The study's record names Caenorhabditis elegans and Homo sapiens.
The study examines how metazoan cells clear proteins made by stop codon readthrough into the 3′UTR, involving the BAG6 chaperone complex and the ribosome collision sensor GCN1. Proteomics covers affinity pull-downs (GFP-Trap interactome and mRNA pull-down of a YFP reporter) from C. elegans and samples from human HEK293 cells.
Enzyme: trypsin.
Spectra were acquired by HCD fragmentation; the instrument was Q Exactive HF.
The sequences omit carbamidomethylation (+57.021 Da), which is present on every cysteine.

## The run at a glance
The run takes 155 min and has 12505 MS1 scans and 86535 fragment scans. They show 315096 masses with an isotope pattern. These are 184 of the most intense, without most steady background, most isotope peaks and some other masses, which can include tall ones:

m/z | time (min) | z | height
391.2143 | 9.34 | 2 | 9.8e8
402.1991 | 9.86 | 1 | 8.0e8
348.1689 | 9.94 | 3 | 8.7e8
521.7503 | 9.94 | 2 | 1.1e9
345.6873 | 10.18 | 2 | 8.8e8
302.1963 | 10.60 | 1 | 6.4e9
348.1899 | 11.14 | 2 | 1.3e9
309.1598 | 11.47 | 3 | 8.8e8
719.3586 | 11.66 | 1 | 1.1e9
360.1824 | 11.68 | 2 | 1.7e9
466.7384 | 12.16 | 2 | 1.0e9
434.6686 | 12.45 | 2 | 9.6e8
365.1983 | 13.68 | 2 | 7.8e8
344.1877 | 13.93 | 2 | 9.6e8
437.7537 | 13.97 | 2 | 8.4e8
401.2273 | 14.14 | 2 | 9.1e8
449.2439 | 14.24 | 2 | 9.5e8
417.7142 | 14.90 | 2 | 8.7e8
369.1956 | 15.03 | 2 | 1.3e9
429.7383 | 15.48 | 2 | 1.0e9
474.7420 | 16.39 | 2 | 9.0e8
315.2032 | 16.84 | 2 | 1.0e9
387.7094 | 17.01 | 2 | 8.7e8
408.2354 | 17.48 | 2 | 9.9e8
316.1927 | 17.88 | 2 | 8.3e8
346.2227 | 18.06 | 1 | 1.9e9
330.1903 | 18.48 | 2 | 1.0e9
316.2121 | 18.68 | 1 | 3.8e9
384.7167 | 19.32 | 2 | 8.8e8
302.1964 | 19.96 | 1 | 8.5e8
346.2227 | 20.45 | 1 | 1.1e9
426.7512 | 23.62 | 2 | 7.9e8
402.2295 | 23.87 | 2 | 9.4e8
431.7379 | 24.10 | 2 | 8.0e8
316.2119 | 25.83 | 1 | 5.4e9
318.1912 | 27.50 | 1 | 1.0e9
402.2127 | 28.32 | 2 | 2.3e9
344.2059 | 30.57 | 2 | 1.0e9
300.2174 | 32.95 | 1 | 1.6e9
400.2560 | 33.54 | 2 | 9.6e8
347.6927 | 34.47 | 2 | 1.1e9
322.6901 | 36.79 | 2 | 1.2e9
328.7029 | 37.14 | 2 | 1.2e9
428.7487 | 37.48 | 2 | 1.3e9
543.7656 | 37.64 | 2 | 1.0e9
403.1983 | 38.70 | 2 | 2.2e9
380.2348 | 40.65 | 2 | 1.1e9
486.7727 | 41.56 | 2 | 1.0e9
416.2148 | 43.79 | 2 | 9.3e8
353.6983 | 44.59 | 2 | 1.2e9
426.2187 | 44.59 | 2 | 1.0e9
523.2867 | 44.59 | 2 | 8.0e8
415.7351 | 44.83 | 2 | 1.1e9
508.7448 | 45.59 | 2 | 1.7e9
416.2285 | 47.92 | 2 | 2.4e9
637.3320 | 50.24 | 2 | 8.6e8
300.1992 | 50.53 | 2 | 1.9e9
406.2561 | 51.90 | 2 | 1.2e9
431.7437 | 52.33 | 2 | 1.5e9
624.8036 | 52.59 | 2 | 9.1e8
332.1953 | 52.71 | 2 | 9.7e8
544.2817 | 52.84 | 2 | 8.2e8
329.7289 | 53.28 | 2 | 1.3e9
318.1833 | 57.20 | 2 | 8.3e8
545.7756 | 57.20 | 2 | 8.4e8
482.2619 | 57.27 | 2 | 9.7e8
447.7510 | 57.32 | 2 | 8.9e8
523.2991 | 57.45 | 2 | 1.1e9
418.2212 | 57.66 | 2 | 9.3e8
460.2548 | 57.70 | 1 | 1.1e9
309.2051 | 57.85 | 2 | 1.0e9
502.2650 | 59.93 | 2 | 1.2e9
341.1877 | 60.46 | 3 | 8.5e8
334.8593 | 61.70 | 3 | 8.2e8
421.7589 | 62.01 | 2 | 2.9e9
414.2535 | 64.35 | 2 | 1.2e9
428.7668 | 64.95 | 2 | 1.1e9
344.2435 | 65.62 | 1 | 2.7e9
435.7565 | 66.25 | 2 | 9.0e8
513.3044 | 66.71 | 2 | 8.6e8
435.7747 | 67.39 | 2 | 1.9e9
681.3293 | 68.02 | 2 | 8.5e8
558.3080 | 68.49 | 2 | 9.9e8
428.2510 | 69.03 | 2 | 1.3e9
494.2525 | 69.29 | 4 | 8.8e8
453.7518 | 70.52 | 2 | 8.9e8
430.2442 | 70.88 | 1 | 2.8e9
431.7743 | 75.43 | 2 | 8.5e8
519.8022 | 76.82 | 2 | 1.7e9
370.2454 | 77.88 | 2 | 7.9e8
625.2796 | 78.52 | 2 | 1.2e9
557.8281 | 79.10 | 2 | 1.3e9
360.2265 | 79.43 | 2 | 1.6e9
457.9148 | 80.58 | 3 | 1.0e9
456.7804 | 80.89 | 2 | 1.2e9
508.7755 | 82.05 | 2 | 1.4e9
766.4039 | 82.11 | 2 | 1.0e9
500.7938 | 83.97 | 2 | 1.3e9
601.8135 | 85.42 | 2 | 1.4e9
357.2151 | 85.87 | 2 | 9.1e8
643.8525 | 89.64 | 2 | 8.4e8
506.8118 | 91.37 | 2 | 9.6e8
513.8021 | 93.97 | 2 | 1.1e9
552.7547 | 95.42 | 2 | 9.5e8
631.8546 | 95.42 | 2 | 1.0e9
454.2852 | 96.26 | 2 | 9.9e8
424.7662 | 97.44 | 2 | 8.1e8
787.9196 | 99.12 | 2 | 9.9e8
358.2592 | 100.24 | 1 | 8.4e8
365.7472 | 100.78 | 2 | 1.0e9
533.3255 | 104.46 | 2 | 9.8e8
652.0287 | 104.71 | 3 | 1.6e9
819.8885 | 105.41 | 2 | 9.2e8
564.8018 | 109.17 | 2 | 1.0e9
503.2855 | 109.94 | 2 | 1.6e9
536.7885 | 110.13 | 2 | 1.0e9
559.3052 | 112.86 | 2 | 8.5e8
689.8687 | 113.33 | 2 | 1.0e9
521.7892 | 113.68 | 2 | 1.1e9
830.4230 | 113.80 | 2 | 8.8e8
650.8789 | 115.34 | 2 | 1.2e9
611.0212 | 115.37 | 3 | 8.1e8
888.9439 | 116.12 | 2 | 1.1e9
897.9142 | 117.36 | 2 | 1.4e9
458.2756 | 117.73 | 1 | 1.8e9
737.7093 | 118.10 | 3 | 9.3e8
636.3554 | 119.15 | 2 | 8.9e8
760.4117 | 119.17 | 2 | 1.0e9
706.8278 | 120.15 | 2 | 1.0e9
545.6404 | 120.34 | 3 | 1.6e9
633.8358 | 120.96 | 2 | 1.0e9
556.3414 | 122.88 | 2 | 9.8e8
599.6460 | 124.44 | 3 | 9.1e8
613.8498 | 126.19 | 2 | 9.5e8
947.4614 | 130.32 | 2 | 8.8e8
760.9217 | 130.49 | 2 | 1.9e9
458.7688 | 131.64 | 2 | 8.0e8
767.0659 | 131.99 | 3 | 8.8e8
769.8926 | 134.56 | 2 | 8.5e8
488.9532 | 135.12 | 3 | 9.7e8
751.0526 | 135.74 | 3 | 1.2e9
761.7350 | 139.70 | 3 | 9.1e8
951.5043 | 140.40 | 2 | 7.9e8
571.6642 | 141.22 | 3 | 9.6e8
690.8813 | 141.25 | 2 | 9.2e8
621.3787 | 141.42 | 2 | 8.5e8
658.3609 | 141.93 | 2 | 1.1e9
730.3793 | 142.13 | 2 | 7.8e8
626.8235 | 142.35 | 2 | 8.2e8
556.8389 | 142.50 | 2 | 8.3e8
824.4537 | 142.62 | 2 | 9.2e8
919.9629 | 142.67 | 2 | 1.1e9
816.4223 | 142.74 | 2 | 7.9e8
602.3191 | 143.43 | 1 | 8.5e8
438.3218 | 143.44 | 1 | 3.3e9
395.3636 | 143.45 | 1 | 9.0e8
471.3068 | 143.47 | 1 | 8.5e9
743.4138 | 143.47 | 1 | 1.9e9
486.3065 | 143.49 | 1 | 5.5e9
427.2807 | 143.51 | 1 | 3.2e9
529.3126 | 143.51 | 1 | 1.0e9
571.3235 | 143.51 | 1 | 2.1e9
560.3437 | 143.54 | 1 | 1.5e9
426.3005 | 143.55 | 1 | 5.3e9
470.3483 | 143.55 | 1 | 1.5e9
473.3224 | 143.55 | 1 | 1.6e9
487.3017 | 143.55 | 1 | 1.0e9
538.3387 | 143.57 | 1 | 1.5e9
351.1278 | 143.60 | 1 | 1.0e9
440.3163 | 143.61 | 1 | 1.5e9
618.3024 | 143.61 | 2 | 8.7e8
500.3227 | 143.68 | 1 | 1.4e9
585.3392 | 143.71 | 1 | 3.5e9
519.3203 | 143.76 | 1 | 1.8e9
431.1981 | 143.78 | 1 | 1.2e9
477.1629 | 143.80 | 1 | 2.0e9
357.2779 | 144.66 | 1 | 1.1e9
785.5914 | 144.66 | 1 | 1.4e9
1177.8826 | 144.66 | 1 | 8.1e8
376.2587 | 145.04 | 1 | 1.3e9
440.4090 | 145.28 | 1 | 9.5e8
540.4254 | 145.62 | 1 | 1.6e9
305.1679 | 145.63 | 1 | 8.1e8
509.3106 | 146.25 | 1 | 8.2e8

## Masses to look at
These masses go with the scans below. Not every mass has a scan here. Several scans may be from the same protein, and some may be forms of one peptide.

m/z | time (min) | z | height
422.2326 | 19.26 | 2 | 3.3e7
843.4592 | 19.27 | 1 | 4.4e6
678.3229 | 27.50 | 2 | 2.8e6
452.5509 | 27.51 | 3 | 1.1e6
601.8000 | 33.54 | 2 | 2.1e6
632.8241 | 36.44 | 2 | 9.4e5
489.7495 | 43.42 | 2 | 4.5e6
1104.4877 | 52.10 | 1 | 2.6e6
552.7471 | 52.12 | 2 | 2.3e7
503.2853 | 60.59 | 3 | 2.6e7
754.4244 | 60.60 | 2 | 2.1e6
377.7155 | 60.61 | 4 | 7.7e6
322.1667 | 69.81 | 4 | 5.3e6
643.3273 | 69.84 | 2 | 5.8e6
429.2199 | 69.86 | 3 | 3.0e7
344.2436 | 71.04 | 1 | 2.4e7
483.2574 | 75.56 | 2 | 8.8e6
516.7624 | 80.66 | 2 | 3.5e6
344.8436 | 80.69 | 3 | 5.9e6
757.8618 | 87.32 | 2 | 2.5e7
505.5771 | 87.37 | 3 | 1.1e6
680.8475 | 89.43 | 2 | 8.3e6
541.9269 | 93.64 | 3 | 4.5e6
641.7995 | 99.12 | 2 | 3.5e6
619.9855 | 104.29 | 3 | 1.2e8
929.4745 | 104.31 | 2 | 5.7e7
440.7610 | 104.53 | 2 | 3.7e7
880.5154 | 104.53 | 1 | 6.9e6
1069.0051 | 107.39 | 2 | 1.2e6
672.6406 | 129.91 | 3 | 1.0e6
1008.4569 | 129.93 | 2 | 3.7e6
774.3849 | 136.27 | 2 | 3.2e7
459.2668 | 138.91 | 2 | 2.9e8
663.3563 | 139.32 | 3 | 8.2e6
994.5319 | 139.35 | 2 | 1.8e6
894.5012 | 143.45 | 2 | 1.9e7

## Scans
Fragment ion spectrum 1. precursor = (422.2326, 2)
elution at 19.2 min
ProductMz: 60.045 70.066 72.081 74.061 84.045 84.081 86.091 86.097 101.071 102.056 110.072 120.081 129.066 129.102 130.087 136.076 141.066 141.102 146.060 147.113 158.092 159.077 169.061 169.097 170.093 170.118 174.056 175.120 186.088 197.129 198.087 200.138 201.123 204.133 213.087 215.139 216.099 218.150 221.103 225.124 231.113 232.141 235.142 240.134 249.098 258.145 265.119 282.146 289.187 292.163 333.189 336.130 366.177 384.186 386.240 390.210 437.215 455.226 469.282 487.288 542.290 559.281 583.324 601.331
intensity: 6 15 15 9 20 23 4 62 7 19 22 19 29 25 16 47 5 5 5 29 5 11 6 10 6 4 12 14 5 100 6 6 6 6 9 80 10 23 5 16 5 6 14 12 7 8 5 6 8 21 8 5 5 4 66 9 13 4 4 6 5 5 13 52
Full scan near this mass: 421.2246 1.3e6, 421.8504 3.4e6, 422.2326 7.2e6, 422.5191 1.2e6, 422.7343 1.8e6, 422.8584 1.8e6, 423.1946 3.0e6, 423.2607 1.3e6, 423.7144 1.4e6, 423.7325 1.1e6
Likeliest peptide: EIGGTPAAK 99%
Protein: V-type proton ATPase subunit S1 (vha-19, Q9TYW1)
Assigned peaks:
147.113 y1 +K
218.150 y2 +A
289.187 y3 +A
386.240 y4 +P
487.288 y5 +T
601.331 y7 +GG
129.102 y1-H2O
130.087 y1-NH3
200.138 y2-H2O
201.123 y2-NH3
469.282 y5-H2O
235.142 y5-H2O++
583.324 y7-H2O
292.163 y7-H2O++
225.124 b2-H2O
282.146 b3-H2O
102.056 a1
215.139 a2
141.066 internal GT-H2O
141.102 internal PA-CO
159.077 internal GT
169.097 internal PA
198.087 internal GGT-H2O
216.099 internal GGT
240.134 internal PAA
70.066 imm. P
74.061 imm. T
84.045 imm. E-H2O
84.081 imm. K-NH3
86.097 imm. L/I

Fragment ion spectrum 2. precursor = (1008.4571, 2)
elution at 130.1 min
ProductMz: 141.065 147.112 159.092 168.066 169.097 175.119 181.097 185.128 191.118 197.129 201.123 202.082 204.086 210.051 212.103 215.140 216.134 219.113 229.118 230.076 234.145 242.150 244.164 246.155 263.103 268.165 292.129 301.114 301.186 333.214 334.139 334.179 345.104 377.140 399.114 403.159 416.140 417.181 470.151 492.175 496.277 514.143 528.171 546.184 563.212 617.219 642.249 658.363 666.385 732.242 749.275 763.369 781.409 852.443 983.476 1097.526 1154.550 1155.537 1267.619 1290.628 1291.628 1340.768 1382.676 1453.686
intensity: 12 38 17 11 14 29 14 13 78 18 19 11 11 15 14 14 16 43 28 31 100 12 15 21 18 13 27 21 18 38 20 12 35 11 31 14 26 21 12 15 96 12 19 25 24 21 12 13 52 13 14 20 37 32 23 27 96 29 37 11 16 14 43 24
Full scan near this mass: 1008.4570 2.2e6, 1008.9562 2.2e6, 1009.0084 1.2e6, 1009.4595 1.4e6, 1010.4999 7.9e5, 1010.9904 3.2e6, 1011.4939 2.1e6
Likeliest peptide: AFDNDADLGNMADGLYVSK 99%
Protein: Serpin domain-containing protein (srp-7, A9Z1L1)
Assigned peaks:
147.112 y1 +K
234.145 y2 +S
333.214 y3 +V
496.277 y4 +Y
666.385 y6 +GL
781.409 y7 +D
852.443 y8 +A
983.476 y9 +M
1097.526 y10 +N
1154.550 y11 +G
1267.619 y12 +L
1382.676 y13 +D
1453.686 y14 +A
219.113 b2 +AF
334.139 b3 +D
563.212 b5 +ND
749.275 b7 +AD
216.134 y2-H2O
546.184 b5-NH3
617.219 b6-NH3
732.242 b7-NH3
191.118 a2
201.123 internal DL-CO
202.082 internal DN-CO
229.118 internal DL
230.076 internal DN
263.103 internal FD
301.114 internal NDA
334.179 internal GLY
345.104 internal DND
416.140 internal DNDA
492.175 internal FDND

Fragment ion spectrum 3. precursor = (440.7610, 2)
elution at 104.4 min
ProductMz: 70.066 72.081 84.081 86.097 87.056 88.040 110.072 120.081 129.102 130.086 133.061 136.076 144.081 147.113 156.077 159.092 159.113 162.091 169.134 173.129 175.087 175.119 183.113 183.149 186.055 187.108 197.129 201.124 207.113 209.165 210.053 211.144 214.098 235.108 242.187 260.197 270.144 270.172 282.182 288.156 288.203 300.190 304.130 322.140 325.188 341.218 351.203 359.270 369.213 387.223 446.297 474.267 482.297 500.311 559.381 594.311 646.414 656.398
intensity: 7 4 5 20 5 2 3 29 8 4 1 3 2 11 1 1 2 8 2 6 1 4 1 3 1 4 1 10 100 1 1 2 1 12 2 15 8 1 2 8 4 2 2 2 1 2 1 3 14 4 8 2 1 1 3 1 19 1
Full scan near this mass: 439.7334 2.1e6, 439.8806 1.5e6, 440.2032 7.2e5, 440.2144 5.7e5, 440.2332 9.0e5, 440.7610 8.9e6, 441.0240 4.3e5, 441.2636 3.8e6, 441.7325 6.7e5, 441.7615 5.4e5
Likeliest peptide: SFSISVLK 99%
Protein: Ras-associating domain-containing protein (lin-33, Q9TYQ5)
Assigned peaks:
147.113 y1 +K
260.197 y2 +L
446.297 y4 +SV
559.381 y5 +I
646.414 y6 +S
235.108 b2 +SF
322.140 b3 +S
129.102 y1-H2O
130.086 y1-NH3
242.187 y2-H2O
304.130 b3-H2O
207.113 a2
159.113 internal SV-CO
173.129 internal SI-CO
183.113 internal SI-H2O
187.108 internal SV
201.124 internal SI
270.144 internal SIS-H2O
282.182 internal ISV-H2O
288.156 internal SIS
300.190 internal ISV
387.223 internal SISV
72.081 imm. V
84.081 imm. K-NH3
86.097 imm. L/I
120.081 imm. F

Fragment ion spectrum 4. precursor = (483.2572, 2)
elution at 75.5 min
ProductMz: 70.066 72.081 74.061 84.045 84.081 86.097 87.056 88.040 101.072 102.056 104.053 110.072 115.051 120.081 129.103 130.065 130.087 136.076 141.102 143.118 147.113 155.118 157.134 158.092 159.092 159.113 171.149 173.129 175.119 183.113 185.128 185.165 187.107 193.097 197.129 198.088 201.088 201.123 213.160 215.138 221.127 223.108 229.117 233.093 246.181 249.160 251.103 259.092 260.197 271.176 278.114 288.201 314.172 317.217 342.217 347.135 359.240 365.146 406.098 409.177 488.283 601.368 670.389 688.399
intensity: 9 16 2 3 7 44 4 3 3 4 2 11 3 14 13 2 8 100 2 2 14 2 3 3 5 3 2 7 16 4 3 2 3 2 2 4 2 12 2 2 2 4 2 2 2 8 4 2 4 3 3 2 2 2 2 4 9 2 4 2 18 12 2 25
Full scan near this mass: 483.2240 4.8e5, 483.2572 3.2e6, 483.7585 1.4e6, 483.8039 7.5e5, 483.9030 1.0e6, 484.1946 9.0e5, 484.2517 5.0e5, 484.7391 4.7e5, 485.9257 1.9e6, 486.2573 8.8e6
Likeliest peptide: GGYSIEALR 99%
Protein: Cathepsin B-like cysteine proteinase 3 (cpr-3, P43507)
Assigned peaks:
175.119 y1 +R
288.201 y2 +L
359.240 y3 +A
488.283 y4 +E
601.368 y5 +I
688.399 y6 +S
115.051 b2 +GG
278.114 b3 +Y
365.146 b4 +S
158.092 y1-NH3
271.176 y2-NH3
342.217 y3-NH3
670.389 y6-H2O
347.135 b4-H2O
87.056 a2
157.134 internal AL-CO
173.129 internal SI-CO
183.113 internal SI-H2O
185.128 internal AL
201.088 internal EA
201.123 internal SI
223.108 internal YS-CO
233.093 internal YS-H2O
251.103 internal YS
314.172 internal IEA
84.045 imm. E-H2O
86.097 imm. L/I
102.056 imm. E
136.076 imm. Y

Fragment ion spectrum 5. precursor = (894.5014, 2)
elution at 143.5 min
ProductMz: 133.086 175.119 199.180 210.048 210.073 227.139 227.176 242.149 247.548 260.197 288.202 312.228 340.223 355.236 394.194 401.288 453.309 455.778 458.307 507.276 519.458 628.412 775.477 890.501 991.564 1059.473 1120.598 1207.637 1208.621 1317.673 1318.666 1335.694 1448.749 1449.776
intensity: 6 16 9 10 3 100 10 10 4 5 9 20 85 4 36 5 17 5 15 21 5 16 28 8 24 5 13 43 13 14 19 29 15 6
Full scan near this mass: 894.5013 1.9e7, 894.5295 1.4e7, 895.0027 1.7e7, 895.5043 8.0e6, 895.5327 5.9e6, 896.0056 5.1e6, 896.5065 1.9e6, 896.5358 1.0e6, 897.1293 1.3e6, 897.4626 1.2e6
Likeliest peptide: (ac)-ALLLQSETDFGLGLLR 99%
Protein: Serpin domain-containing protein (srp-7, A9Z1L1)
Assigned peaks:
175.119 y1 +R
288.202 y2 +L
401.288 y3 +L
458.307 y4 +G
628.412 y6 +GL
775.477 y7 +F
890.501 y8 +D
991.564 y9 +T
1120.598 y10 +E
1207.637 y11 +S
1335.694 y12 +Q
1448.749 y13 +L
227.139 b2 +(ac)-AL
340.223 b3 +L
453.309 b4 +L
1317.673 y12-H2O
1318.666 y12-NH3
312.228 a3
199.180 internal LL-CO
227.176 internal LL
242.149 internal LQ
355.236 internal LLQ

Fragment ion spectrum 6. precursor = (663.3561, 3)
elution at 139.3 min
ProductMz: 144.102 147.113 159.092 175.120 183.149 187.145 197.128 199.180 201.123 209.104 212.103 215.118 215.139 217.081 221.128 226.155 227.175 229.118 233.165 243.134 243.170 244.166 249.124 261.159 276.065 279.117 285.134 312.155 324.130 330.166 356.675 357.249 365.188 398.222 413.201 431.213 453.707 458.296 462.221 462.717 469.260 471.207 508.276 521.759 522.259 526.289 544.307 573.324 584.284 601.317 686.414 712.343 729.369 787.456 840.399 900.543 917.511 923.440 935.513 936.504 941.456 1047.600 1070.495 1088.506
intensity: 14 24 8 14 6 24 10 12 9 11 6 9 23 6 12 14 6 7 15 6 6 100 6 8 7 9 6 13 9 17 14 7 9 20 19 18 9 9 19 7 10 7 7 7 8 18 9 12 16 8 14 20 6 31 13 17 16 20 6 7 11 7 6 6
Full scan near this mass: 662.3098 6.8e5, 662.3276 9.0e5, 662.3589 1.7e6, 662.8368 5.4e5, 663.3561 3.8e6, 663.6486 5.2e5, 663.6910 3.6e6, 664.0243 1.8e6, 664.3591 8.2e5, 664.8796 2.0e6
Likeliest peptide: LFHADQQTFLTLDTIPK 99%
Protein: Inositol 1,4,5-trisphosphate receptor itr-1 (itr-1, Q9Y0A1)
Assigned peaks:
147.113 y1 +K
244.166 y2 +P
357.249 y3 +I
458.296 y4 +T
573.324 y5 +D
686.414 y6 +L
787.456 y7 +T
900.543 y8 +L
1047.600 y9 +F
261.159 b2 +LF
398.222 b3 +H
469.260 b4 +A
584.284 b5 +D
712.343 b6 +Q
356.675 b6++
840.399 b7 +Q
941.456 b8 +T
1088.506 b9 +F
226.155 y2-H2O
923.440 b8-H2O
462.221 b8-H2O++
462.717 b8-NH3++
1070.495 b9-H2O
233.165 a2
187.145 internal LT-CO
197.128 internal LT-H2O
201.123 internal LD-CO
209.104 internal HA
215.139 internal LT
217.081 internal DT
221.128 internal TF-CO
229.118 internal LD
249.124 internal TF
285.134 internal FH
312.155 internal TLD-H2O
324.130 internal HAD
330.166 internal TLD
431.213 internal TLDT

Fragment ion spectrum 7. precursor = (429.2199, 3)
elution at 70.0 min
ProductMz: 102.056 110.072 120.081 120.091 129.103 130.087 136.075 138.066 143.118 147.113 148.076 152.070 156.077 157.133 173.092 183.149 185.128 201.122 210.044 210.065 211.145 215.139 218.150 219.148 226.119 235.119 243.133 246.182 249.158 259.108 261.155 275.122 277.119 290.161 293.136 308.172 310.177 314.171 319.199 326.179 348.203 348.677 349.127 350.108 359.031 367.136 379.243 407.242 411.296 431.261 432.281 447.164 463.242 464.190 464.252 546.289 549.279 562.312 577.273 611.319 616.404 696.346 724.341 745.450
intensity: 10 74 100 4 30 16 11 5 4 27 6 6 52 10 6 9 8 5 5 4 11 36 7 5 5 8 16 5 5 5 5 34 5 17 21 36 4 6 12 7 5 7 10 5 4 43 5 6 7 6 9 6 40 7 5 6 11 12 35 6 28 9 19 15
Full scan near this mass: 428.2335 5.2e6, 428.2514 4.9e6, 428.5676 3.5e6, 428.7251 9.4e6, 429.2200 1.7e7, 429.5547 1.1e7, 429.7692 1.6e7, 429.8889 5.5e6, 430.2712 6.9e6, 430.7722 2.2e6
Likeliest peptide: DNHPLFVGLHH 99%
Protein: Serpin domain-containing protein (srp-7, A9Z1L1)
Assigned peaks:
156.077 y1 +H
293.136 y2 +H
463.242 y4 +GL
562.312 y5 +V
367.136 b3 +DNH
464.190 b4 +P
577.273 b5 +L
724.341 b6 +F
138.066 y1-H2O
349.127 b3-H2O
350.108 b3-NH3
447.164 b4-NH3
549.279 a5
696.346 a6
183.149 internal PL-CO
211.145 internal PL
235.119 internal HP
308.172 internal GLH
348.203 internal HPL
407.242 internal VGLH
110.072 imm. H
120.081 imm. F
Likely co-fragmented peptide: LEALLTAK/2 at m/z 429.77, with y1 147.113, y2 218.150, b2 243.133, b3 314.171, y3 319.199, y4 432.281, y6 616.404, y7 745.450

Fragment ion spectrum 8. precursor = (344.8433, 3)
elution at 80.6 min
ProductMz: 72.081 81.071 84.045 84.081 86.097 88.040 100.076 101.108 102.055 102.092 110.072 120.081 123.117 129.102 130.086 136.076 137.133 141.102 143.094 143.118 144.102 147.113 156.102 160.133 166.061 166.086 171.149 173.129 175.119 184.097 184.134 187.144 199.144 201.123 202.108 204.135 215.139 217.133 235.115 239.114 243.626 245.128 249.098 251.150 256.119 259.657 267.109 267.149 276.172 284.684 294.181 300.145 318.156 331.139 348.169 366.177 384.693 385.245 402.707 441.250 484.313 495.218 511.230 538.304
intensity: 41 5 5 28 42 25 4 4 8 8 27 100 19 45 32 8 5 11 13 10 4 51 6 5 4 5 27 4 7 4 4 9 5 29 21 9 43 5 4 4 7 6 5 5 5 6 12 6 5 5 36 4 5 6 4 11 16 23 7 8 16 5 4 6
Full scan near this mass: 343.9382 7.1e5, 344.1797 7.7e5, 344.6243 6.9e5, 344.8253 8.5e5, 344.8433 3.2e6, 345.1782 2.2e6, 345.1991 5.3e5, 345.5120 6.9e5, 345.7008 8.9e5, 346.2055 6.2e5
Likeliest peptide: DIHEPFFK 99%
Protein: Inositol 1,4,5-trisphosphate receptor itr-1 (itr-1, Q9Y0A1)
Assigned peaks:
147.113 y1 +K
294.181 y2 +F
441.250 y3 +F
538.304 y4 +P
402.707 y6++ +HE
366.177 b3 +DIH
495.218 b4 +E
129.102 y1-H2O
130.086 y1-NH3
276.172 y2-H2O
348.169 b3-H2O
88.040 a1
201.123 a2
217.133 internal PF-CO
239.114 internal HE-CO
245.128 internal PF
249.098 internal HE-H2O
251.150 internal IH
267.109 internal HE
511.230 internal HEPF
84.045 imm. E-H2O
84.081 imm. K-NH3
86.097 imm. L/I
101.108 imm. K
102.055 imm. E
110.072 imm. H
120.081 imm. F

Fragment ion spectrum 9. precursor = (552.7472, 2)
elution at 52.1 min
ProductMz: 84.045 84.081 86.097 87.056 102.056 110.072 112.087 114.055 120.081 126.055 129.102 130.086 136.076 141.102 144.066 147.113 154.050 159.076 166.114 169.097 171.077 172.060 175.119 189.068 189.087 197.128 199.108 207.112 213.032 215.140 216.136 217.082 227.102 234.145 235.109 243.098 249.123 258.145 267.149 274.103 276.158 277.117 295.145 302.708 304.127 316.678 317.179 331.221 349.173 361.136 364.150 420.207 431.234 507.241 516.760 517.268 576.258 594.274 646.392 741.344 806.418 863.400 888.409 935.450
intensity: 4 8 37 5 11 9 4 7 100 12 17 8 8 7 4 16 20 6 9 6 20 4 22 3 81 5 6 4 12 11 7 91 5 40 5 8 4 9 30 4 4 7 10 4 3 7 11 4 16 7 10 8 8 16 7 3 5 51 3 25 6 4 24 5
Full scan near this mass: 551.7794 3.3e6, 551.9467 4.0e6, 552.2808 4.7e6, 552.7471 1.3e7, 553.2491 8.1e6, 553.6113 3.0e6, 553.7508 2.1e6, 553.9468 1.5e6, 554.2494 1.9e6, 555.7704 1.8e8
Likeliest peptide: SEFFSSADSK 99%
Protein: Serpin domain-containing protein (srp-7, A9Z1L1)
Assigned peaks:
147.113 y1 +K
234.145 y2 +S
349.173 y3 +D
420.207 y4 +A
507.241 y5 +S
594.274 y6 +S
741.344 y7 +F
888.409 y8 +F
217.082 b2 +SE
364.150 b3 +F
129.102 y1-H2O
130.086 y1-NH3
216.136 y2-H2O
576.258 y6-H2O
189.087 a2
159.076 internal SA
207.112 internal FS-CO
235.109 internal FS
249.123 internal EF-CO
267.149 internal FF-CO
274.103 internal SAD
277.117 internal EF
295.145 internal FF
361.136 internal SSAD
84.045 imm. E-H2O
84.081 imm. K-NH3
102.056 imm. E
120.081 imm. F

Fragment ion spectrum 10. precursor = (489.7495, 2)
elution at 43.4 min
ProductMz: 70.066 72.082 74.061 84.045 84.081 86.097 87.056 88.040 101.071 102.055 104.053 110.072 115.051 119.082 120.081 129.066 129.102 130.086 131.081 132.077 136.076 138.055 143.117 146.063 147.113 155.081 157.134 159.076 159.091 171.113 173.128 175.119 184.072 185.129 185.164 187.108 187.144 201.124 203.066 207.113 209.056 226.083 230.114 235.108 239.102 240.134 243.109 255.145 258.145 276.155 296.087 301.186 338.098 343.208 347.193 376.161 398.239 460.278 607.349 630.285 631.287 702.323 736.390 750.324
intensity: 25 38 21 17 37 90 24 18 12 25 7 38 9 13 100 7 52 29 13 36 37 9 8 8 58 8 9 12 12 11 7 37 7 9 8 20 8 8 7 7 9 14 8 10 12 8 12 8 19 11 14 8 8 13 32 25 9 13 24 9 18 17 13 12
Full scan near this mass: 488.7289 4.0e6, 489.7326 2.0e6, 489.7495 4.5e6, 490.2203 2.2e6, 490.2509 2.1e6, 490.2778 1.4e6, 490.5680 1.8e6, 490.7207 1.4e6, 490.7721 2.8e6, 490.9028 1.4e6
Likeliest peptide: NQEFLAEK 99%
Protein: Inositol 1,4,5-trisphosphate receptor itr-1 (itr-1, Q9Y0A1)
Assigned peaks:
147.113 y1 +K
276.155 y2 +E
347.193 y3 +A
460.278 y4 +L
607.349 y5 +F
736.390 y6 +E
243.109 b2 +NQ
129.102 y1-H2O
130.086 y1-NH3
258.145 y2-H2O
226.083 b2-NH3
87.056 a1
84.045 imm. E-H2O
84.081 imm. K-NH3
86.097 imm. L/I
101.071 imm. Q
102.055 imm. E
120.081 imm. F

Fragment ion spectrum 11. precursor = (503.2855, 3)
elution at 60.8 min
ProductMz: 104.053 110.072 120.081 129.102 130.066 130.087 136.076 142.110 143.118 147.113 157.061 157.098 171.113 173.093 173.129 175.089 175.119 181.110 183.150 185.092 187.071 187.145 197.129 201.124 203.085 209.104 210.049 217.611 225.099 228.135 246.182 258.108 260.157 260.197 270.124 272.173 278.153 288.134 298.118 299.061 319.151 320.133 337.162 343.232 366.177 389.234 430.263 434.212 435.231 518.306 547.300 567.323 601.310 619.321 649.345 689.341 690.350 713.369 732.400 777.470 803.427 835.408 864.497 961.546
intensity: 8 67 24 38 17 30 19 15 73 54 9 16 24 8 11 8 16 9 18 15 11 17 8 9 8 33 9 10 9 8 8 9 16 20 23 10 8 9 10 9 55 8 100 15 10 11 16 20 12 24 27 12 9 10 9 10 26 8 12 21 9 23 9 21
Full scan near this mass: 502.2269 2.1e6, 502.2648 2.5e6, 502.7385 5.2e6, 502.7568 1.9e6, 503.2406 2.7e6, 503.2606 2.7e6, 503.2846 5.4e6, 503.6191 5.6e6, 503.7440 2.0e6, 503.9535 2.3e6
Likeliest peptide: HAQPLPSPLHSPVK 99%
Protein: Ras-associating domain-containing protein (lin-33, Q9TYQ5)
Assigned peaks:
147.113 y1 +K
246.182 y2 +V
343.232 y3 +P
430.263 y4 +S
567.323 y5 +H
777.470 y7 +PL
389.234 y7++
864.497 y8 +S
961.546 y9 +P
209.104 b2 +HA
337.162 b3 +Q
434.212 b4 +P
217.611 b4++
547.300 b5 +L
129.102 y1-H2O
130.087 y1-NH3
319.151 b3-H2O
320.133 b3-NH3
713.369 b7-H2O
181.110 a2
157.098 internal PS-CO
185.092 internal PS
197.129 internal PV
225.099 internal HS
619.321 internal PSPLHS
110.072 imm. H

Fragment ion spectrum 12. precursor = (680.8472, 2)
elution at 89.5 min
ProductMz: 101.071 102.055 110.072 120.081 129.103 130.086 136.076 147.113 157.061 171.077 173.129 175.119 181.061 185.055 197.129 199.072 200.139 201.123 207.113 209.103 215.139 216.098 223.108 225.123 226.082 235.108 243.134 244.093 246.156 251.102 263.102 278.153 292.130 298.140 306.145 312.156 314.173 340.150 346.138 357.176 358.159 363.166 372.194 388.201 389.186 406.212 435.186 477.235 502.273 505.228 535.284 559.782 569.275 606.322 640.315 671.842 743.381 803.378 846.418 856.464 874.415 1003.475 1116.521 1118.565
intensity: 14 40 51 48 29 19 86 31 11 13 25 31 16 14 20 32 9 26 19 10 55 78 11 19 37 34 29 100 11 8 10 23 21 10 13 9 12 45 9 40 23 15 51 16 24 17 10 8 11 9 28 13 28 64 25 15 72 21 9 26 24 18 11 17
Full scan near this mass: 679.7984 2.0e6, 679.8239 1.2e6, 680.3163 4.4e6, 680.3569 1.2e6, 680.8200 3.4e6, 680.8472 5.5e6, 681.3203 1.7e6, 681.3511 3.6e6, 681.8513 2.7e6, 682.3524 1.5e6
Likeliest peptide: EIDFLHASSVSR 99%
Protein: Serpin domain-containing protein (srp-7, A9Z1L1)
Assigned peaks:
175.119 y1 +R
535.284 y5
606.322 y6 +A
743.381 y7 +H
372.194 y7++
856.464 y8 +L
502.273 y9++ +F
1118.565 y10 +D
559.782 y10++
243.134 b2 +EI
358.159 b3 +D
505.228 b4 +F
225.123 b2-H2O
340.150 b3-H2O
102.055 a1
215.139 a2
477.235 a4
671.842 precursor-H2O++
110.072 imm. H
120.081 imm. F
Likely co-fragmented peptide: NELEAYAYQMK/2 at m/z 680.32, with y1 147.113, b2 244.093, y2 278.153, b3 357.176, y3 406.212, y4 569.275, y5 640.315, y6 803.378, y7 874.415

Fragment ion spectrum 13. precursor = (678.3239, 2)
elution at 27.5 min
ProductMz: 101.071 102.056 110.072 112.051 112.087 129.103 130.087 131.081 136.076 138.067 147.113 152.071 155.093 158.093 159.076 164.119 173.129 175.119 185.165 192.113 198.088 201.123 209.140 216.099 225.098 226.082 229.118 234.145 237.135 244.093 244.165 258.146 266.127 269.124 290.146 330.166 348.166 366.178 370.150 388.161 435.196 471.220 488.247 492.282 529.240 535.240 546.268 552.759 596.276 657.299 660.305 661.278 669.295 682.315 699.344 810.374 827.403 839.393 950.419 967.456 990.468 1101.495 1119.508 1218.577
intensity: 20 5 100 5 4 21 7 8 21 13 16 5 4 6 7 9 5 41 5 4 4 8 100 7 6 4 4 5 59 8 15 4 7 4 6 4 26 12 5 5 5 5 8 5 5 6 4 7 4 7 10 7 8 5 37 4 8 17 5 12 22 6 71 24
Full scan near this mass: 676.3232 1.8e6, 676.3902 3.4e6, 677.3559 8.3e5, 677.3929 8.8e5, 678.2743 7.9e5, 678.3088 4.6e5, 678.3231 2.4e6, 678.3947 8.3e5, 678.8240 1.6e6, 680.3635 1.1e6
Likeliest peptide: HVEYQPNPSER 99%
Protein: Receptor tyrosine-protein kinase let-23 (let-23, P24348)
Assigned peaks:
175.119 y1 +R
488.247 y4 +PSE
699.344 y6 +PN
827.403 y7 +Q
990.468 y8 +Y
1119.508 y9 +E
1218.577 y10 +V
237.135 b2 +HV
366.178 b3 +E
529.240 b4 +Y
657.299 b5 +Q
158.093 y1-NH3
471.220 y4-NH3
682.315 y6-NH3
810.374 y7-NH3
1101.495 y9-H2O
348.166 b3-H2O
209.140 a2
201.123 internal VE-CO
229.118 internal VE
101.071 imm. Q
102.056 imm. E
110.072 imm. H
112.087 imm. R-NH3
136.076 imm. Y

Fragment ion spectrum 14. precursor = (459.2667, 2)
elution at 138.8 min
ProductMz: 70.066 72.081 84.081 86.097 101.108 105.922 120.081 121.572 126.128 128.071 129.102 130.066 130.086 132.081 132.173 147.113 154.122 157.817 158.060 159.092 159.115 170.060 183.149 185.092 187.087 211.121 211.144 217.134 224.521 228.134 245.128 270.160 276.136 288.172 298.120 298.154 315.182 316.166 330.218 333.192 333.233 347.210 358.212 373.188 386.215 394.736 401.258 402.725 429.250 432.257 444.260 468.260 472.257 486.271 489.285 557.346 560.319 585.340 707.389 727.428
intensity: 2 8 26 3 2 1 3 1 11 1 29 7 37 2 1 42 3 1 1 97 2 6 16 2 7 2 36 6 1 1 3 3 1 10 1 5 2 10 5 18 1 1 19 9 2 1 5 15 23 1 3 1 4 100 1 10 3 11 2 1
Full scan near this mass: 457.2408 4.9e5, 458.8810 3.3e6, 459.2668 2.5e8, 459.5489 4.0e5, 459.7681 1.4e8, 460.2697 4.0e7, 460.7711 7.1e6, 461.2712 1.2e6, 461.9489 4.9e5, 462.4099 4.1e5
Likeliest peptide: no confident match

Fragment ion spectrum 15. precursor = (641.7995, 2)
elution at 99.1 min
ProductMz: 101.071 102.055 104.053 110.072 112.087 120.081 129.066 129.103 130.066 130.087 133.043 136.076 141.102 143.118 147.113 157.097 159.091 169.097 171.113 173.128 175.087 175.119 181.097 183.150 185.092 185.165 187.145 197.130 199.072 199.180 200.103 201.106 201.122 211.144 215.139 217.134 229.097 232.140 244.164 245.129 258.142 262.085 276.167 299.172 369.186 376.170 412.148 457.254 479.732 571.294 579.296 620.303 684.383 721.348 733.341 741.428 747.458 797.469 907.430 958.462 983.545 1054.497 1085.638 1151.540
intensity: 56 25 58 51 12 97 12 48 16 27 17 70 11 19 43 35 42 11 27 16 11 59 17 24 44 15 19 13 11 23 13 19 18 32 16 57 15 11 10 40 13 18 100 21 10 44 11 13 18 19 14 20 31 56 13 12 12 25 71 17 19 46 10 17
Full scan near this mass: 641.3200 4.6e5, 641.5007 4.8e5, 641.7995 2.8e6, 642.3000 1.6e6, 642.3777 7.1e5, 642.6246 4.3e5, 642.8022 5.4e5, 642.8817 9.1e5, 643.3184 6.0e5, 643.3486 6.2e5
Likeliest peptide: MPFWTTQDTR 99%
Protein: TspO/MBR family protein (tspo-1, C7FZU5)
Assigned peaks:
175.119 y1 +R
276.167 y2 +T
620.303 y5 +TQD
721.348 y6 +T
907.430 y7 +W
1054.497 y8 +F
1151.540 y9 +P
376.170 b3 +MPF
201.106 a2
101.071 imm. Q
104.053 imm. M
112.087 imm. R-NH3
120.081 imm. F
159.091 imm. W

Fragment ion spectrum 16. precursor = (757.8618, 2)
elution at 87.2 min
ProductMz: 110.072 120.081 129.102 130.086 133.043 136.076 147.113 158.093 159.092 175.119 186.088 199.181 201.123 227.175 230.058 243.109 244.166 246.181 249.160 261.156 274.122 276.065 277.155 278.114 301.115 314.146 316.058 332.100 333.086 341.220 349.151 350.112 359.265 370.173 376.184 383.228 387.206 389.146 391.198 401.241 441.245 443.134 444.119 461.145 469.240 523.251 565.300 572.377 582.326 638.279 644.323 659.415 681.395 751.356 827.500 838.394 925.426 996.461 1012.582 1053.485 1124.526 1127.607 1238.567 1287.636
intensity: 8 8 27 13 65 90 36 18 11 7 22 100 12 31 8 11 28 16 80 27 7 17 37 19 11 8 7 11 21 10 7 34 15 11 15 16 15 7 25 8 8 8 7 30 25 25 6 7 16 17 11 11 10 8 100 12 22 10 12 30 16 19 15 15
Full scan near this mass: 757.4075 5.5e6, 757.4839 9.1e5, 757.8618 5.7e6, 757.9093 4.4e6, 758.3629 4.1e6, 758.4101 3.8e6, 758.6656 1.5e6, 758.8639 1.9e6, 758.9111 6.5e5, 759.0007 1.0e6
Likeliest peptide: LYNAGASSLDFDNK 99%
Protein: Serpin domain-containing protein (srp-7, A9Z1L1)
Assigned peaks:
147.113 y1 +K
261.156 y2 +N
376.184 y3 +D
523.251 y4 +F
638.279 y5 +D
751.356 y6 +L
838.394 y7 +S
925.426 y8 +S
996.461 y9 +A
1053.485 y10 +G
1124.526 y11 +A
1238.567 y12 +N
277.155 b2 +LY
391.198 b3 +N
129.102 y1-H2O
130.086 y1-NH3
249.160 a2
243.109 internal NAG
314.146 internal NAGA
349.151 internal YNA
120.081 imm. F
136.076 imm. Y

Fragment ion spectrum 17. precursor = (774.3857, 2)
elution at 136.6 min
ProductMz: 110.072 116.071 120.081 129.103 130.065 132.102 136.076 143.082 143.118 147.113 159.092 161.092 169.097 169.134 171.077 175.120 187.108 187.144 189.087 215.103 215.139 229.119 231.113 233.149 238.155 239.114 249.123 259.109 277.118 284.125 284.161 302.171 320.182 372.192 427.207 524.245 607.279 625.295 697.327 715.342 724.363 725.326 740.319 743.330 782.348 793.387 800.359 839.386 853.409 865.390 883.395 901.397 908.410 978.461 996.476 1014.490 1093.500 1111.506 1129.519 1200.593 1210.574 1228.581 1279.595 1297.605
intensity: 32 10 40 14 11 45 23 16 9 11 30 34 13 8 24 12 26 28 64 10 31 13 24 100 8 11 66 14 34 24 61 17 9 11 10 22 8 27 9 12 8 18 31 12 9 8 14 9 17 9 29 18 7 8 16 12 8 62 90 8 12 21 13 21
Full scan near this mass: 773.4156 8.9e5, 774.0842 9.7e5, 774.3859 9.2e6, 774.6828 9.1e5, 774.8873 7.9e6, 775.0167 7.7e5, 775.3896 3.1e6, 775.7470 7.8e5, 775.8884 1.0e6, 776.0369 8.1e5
Likeliest peptide: EFLDTHGTLDVSTI 99%
Protein: Ras-associating domain-containing protein (lin-33, Q9TYQ5)
Assigned peaks:
132.102 y1 +I
233.149 y2 +T
320.182 y3 +S
277.118 b2 +EF
743.330 b6
800.359 b7 +G
901.397 b8 +T
1014.490 b9 +L
1129.519 b10 +D
1228.581 b11 +V
215.139 y2-H2O
302.171 y3-H2O
259.109 b2-H2O
372.192 b3-H2O
725.326 b6-H2O
782.348 b7-H2O
883.395 b8-H2O
996.476 b9-H2O
1111.506 b10-H2O
1210.574 b11-H2O
1297.605 b12-H2O
249.123 a2
715.342 a6
1200.593 a11
161.092 internal ST-CO
169.097 internal VS-H2O
171.077 internal ST-H2O
187.108 internal VS
189.087 internal ST
215.103 internal DV
229.119 internal LD
239.114 internal TH
110.072 imm. H
120.081 imm. F

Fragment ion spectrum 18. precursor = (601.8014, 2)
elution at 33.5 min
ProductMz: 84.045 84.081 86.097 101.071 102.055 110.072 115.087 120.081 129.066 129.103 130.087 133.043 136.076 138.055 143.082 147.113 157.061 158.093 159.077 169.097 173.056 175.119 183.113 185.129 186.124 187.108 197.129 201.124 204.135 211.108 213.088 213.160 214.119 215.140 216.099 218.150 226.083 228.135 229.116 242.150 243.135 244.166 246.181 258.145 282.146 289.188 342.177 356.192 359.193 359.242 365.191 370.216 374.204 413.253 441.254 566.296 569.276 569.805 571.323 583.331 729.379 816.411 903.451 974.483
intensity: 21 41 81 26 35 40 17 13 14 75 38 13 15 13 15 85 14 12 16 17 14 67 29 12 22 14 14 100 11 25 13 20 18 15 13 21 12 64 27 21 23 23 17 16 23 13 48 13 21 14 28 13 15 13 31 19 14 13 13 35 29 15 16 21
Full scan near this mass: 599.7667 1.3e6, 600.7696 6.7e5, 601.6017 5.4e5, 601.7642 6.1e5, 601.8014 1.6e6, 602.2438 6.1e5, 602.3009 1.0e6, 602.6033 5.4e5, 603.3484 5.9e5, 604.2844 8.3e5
Likeliest peptide: EVASSPDEVAAK 99%
Protein: NAD(+) hydrolase tir-1 (tir-1, Q86DA5)
Assigned peaks:
147.113 y1 +K
218.150 y2 +A
289.188 y3 +A
729.379 y7
365.191 y7++
816.411 y8 +S
903.451 y9 +S
974.483 y10 +A
229.116 b2 +EV
129.103 y1-H2O
130.087 y1-NH3
356.192 y7-H2O++
211.108 b2-H2O
282.146 b3-H2O
102.055 a1
201.124 a2
242.150 internal VAA
258.145 internal VAS
84.045 imm. E-H2O
84.081 imm. K-NH3

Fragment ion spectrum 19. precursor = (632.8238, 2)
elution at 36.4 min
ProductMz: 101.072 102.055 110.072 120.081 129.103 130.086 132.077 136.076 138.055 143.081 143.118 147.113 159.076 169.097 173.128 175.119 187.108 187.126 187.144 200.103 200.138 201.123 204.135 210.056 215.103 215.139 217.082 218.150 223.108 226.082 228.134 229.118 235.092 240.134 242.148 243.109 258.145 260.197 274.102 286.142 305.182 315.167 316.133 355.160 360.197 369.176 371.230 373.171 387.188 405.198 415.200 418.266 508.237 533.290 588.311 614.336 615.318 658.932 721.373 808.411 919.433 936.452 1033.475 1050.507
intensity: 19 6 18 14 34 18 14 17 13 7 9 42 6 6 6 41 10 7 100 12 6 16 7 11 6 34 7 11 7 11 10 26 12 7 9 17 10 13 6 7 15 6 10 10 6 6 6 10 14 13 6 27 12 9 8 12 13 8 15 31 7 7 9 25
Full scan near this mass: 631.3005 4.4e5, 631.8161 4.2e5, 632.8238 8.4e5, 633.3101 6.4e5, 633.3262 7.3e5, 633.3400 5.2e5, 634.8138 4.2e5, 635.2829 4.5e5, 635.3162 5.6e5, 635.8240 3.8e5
Likeliest peptide: TLNQSSTDLSAK 99%
Protein: Eukaryotic elongation factor 2 kinase (efk-1, O01991)
Assigned peaks:
147.113 y1 +K
218.150 y2 +A
305.182 y3 +S
418.266 y4 +L
533.290 y5 +D
721.373 y7 +ST
808.411 y8 +S
1050.507 y10 +NQ
215.139 b2 +TL
129.103 y1-H2O
130.086 y1-NH3
200.138 y2-H2O
201.123 y2-NH3
919.433 y9-NH3
1033.475 y10-NH3
187.144 a2
387.188 internal DLSA
101.072 imm. Q

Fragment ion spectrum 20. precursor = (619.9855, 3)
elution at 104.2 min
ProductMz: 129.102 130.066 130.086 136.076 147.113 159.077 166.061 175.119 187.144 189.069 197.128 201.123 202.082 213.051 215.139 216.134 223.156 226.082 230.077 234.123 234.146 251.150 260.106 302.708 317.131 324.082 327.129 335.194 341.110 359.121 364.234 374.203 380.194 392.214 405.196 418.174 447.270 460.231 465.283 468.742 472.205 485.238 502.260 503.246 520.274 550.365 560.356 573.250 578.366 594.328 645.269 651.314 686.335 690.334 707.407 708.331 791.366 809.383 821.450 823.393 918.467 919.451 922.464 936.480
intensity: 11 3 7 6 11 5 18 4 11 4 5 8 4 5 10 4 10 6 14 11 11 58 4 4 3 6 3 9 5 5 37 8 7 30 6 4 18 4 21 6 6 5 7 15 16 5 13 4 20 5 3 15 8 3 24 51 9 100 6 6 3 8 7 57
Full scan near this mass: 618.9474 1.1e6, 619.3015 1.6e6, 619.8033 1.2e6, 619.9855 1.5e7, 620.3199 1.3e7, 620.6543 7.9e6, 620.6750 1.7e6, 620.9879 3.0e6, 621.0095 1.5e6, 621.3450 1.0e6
Likeliest peptide: IHLTLENDITGMQGTSK 99%
Protein: V-type proton ATPase subunit S1 (vha-19, Q9TYW1)
Assigned peaks:
147.113 y1 +K
234.146 y2 +S
335.194 y3 +T
392.214 y4 +G
520.274 y5 +Q
651.314 y6 +M
708.331 y7 +G
809.383 y8 +T
405.196 y8++
922.464 y9 +I
251.150 b2 +IH
364.234 b3 +L
465.283 b4 +T
578.366 b5 +L
707.407 b6 +E
821.450 b7 +N
936.480 b8 +D
468.742 b8++
129.102 y1-H2O
130.086 y1-NH3
216.134 y2-H2O
374.203 y4-H2O
502.260 y5-H2O
503.246 y5-NH3
791.366 y8-H2O
447.270 b4-H2O
560.356 b5-H2O
918.467 b8-H2O
919.451 b8-NH3
460.231 b8-NH3++
223.156 a2
159.077 internal TG
187.144 internal LT-CO
189.069 internal GM
197.128 internal LT-H2O
202.082 internal ND-CO
215.139 internal LT
230.077 internal ND
260.106 internal MQ
317.131 internal GMQ
341.110 internal END-H2O
359.121 internal END
418.174 internal TGMQ
472.205 internal LEND

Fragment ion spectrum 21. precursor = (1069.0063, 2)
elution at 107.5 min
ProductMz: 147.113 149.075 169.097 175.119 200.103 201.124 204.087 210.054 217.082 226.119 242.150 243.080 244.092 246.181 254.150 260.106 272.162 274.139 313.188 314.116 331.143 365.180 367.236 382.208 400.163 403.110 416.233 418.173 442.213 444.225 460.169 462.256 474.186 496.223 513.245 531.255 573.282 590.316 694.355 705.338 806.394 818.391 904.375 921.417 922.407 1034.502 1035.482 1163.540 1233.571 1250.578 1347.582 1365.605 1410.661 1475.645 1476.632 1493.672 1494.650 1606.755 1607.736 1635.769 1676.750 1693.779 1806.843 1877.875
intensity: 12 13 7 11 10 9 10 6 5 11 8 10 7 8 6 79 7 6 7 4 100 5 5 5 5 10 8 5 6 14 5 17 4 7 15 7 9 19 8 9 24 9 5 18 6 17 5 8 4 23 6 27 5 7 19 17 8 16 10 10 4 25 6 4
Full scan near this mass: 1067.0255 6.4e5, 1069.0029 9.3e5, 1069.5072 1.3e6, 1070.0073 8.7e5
Likeliest peptide: MQALSLQDSELDTDQSEVK 99%
Protein: Inositol 1,4,5-trisphosphate receptor itr-1 (itr-1, Q9Y0A1)
Assigned peaks:
147.113 y1 +K
246.181 y2 +V
462.256 y4 +SE
590.316 y5 +Q
705.338 y6 +D
806.394 y7 +T
921.417 y8 +D
1034.502 y9 +L
1163.540 y10 +E
1250.578 y11 +S
1365.605 y12 +D
1493.672 y13 +Q
1606.755 y14 +L
1693.779 y15 +S
1806.843 y16 +L
1877.875 y17 +A
260.106 b2 +MQ
331.143 b3 +A
444.225 b4 +L
531.255 b5 +S
573.282 y5-NH3
1347.582 y12-H2O
1475.645 y13-H2O
1476.632 y13-NH3
1676.750 y15-NH3
243.080 b2-NH3
314.116 b3-NH3
513.245 b5-H2O
416.233 a4
200.103 internal QA
201.124 internal LS
217.082 internal SE
242.150 internal LQ
244.092 internal QD
254.150 internal ALS-H2O
272.162 internal ALS
313.188 internal QAL
460.169 internal QDSE

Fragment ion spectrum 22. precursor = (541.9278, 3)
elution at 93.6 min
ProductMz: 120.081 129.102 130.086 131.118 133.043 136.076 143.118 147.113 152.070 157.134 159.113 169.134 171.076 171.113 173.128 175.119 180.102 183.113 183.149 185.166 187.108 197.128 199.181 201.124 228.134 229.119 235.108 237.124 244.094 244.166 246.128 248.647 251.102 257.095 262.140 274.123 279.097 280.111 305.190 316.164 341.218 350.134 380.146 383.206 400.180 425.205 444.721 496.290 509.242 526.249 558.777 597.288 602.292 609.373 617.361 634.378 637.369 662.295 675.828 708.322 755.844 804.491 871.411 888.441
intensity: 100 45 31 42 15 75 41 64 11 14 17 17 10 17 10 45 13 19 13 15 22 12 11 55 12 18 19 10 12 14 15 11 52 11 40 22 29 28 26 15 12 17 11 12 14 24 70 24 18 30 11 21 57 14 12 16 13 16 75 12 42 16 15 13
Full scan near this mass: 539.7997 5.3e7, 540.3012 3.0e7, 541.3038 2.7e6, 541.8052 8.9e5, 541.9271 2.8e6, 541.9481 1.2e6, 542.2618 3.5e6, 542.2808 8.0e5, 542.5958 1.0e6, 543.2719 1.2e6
Likeliest peptide: unidentified

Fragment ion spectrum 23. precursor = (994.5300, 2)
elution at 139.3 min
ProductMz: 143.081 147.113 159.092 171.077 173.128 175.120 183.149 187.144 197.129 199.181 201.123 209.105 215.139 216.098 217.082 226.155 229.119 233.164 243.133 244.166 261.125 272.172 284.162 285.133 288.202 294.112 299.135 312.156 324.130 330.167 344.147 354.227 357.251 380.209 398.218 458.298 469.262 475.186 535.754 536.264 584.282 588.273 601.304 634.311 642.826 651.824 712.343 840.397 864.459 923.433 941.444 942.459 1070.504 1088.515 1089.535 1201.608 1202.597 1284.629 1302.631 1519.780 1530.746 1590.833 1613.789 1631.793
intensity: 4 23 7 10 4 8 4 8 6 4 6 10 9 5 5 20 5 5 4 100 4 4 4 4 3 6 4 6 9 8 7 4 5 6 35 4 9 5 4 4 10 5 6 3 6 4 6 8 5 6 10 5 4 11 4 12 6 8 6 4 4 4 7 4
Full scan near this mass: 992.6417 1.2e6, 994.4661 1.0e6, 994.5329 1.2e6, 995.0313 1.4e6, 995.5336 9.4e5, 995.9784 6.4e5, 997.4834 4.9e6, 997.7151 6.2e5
Same neutral mass as scan 6, at another charge and at about the same time. Recurring here: that scan's b6, b7, b8, b9, y1, y2, y3 and y4.
Likeliest peptide: LFHADQQTFLTLDTIPK 99%
Protein: Inositol 1,4,5-trisphosphate receptor itr-1 (itr-1, Q9Y0A1)
Assigned peaks:
147.113 y1 +K
244.166 y2 +P
357.251 y3 +I
458.298 y4 +T
1519.780 y13
1590.833 y14 +A
864.459 y15++ +H
398.218 b3 +LFH
469.262 b4 +A
584.282 b5 +D
712.343 b6 +Q
840.397 b7 +Q
941.444 b8 +T
1088.515 b9 +F
1201.608 b10 +L
601.304 b10++
1302.631 b11 +T
651.824 b11++
1530.746 b13 +LD
1631.793 b14 +T
226.155 y2-H2O
380.209 b3-H2O
923.433 b8-H2O
1070.504 b9-H2O
535.754 b9-H2O++
1284.629 b11-H2O
642.826 b11-H2O++
1613.789 b14-H2O
233.164 a2
187.144 internal LT-CO
197.129 internal LT-H2O
201.123 internal LD-CO
209.105 internal HA
215.139 internal LT
217.082 internal DT
229.119 internal LD
285.133 internal FH
312.156 internal TLD-H2O
324.130 internal HAD
330.167 internal TLD

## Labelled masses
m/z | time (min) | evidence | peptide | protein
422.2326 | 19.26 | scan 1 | EIGGTPAAK | vha-19
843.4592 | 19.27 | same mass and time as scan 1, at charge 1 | EIGGTPAAK | vha-19
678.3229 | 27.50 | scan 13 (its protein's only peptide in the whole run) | HVEYQPNPSER | let-23 (rests on one peptide)
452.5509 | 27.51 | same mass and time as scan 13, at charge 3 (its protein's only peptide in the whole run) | HVEYQPNPSER | let-23 (rests on one peptide)
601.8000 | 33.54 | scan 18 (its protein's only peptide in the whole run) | EVASSPDEVAAK | tir-1 (rests on one peptide)
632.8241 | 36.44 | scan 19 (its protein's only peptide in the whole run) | TLNQSSTDLSAK | efk-1 (rests on one peptide)
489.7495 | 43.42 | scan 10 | NQEFLAEK | itr-1
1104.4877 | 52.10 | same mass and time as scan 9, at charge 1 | SEFFSSADSK | srp-7
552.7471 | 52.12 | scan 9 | SEFFSSADSK | srp-7
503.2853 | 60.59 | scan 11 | HAQPLPSPLHSPVK | lin-33
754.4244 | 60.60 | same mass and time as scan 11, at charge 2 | HAQPLPSPLHSPVK | lin-33
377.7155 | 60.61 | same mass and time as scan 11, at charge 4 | HAQPLPSPLHSPVK | lin-33
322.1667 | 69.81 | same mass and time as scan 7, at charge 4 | DNHPLFVGLHH | srp-7
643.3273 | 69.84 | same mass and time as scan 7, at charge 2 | DNHPLFVGLHH | srp-7
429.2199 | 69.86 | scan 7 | DNHPLFVGLHH | srp-7
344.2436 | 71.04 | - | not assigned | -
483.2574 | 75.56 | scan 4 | GGYSIEALR | cpr-3
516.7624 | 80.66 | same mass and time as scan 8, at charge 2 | DIHEPFFK | itr-1
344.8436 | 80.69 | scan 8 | DIHEPFFK | itr-1
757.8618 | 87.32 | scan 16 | LYNAGASSLDFDNK | srp-7
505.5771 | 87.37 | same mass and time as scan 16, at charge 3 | LYNAGASSLDFDNK | srp-7
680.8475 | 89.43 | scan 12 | EIDFLHASSVSR | srp-7
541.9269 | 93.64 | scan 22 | not assigned | -
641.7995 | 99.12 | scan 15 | MPFWTTQDTR | tspo-1
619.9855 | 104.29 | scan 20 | IHLTLENDITGMQGTSK | vha-19
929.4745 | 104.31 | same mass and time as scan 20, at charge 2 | IHLTLENDITGMQGTSK | vha-19
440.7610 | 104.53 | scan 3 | SFSISVLK | lin-33
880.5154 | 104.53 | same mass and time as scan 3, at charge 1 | SFSISVLK | lin-33
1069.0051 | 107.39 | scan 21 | MQALSLQDSELDTDQSEVK | itr-1
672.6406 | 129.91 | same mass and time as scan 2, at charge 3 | AFDNDADLGNMADGLYVSK | srp-7
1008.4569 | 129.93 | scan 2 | AFDNDADLGNMADGLYVSK | srp-7
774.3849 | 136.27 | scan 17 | EFLDTHGTLDVSTI | lin-33
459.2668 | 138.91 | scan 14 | not assigned | -
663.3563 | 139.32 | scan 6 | LFHADQQTFLTLDTIPK | itr-1
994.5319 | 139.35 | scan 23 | LFHADQQTFLTLDTIPK | itr-1
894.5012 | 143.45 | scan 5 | (ac)-ALLLQSETDFGLGLLR | srp-7

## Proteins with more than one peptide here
- Scans 1 and 20: 2 peptides of V-type proton ATPase subunit S1 (vha-19, Q9TYW1). These scans cover residues 27-35 and 259-275 of its 451 residues.
- Scans 2, 5, 7, 9, 12 and 16: 6 peptides of Serpin domain-containing protein (srp-7, A9Z1L1). These scans cover residues 9-24, 116-129, 187-196, 198-209, 293-311 and 363-373 of its 373 residues.
- Scans 3, 11 and 17: 3 peptides of Ras-associating domain-containing protein (lin-33, Q9TYQ5). These scans cover residues 52-65, 100-107 and 230-243 of its 243 residues.
- Scans 6, 8, 10, 21 and 23: 4 peptides of Inositol 1,4,5-trisphosphate receptor itr-1 (itr-1, Q9Y0A1). These scans cover residues 330-346, 692-699, 1962-1969 and 2841-2859 of its 2892 residues.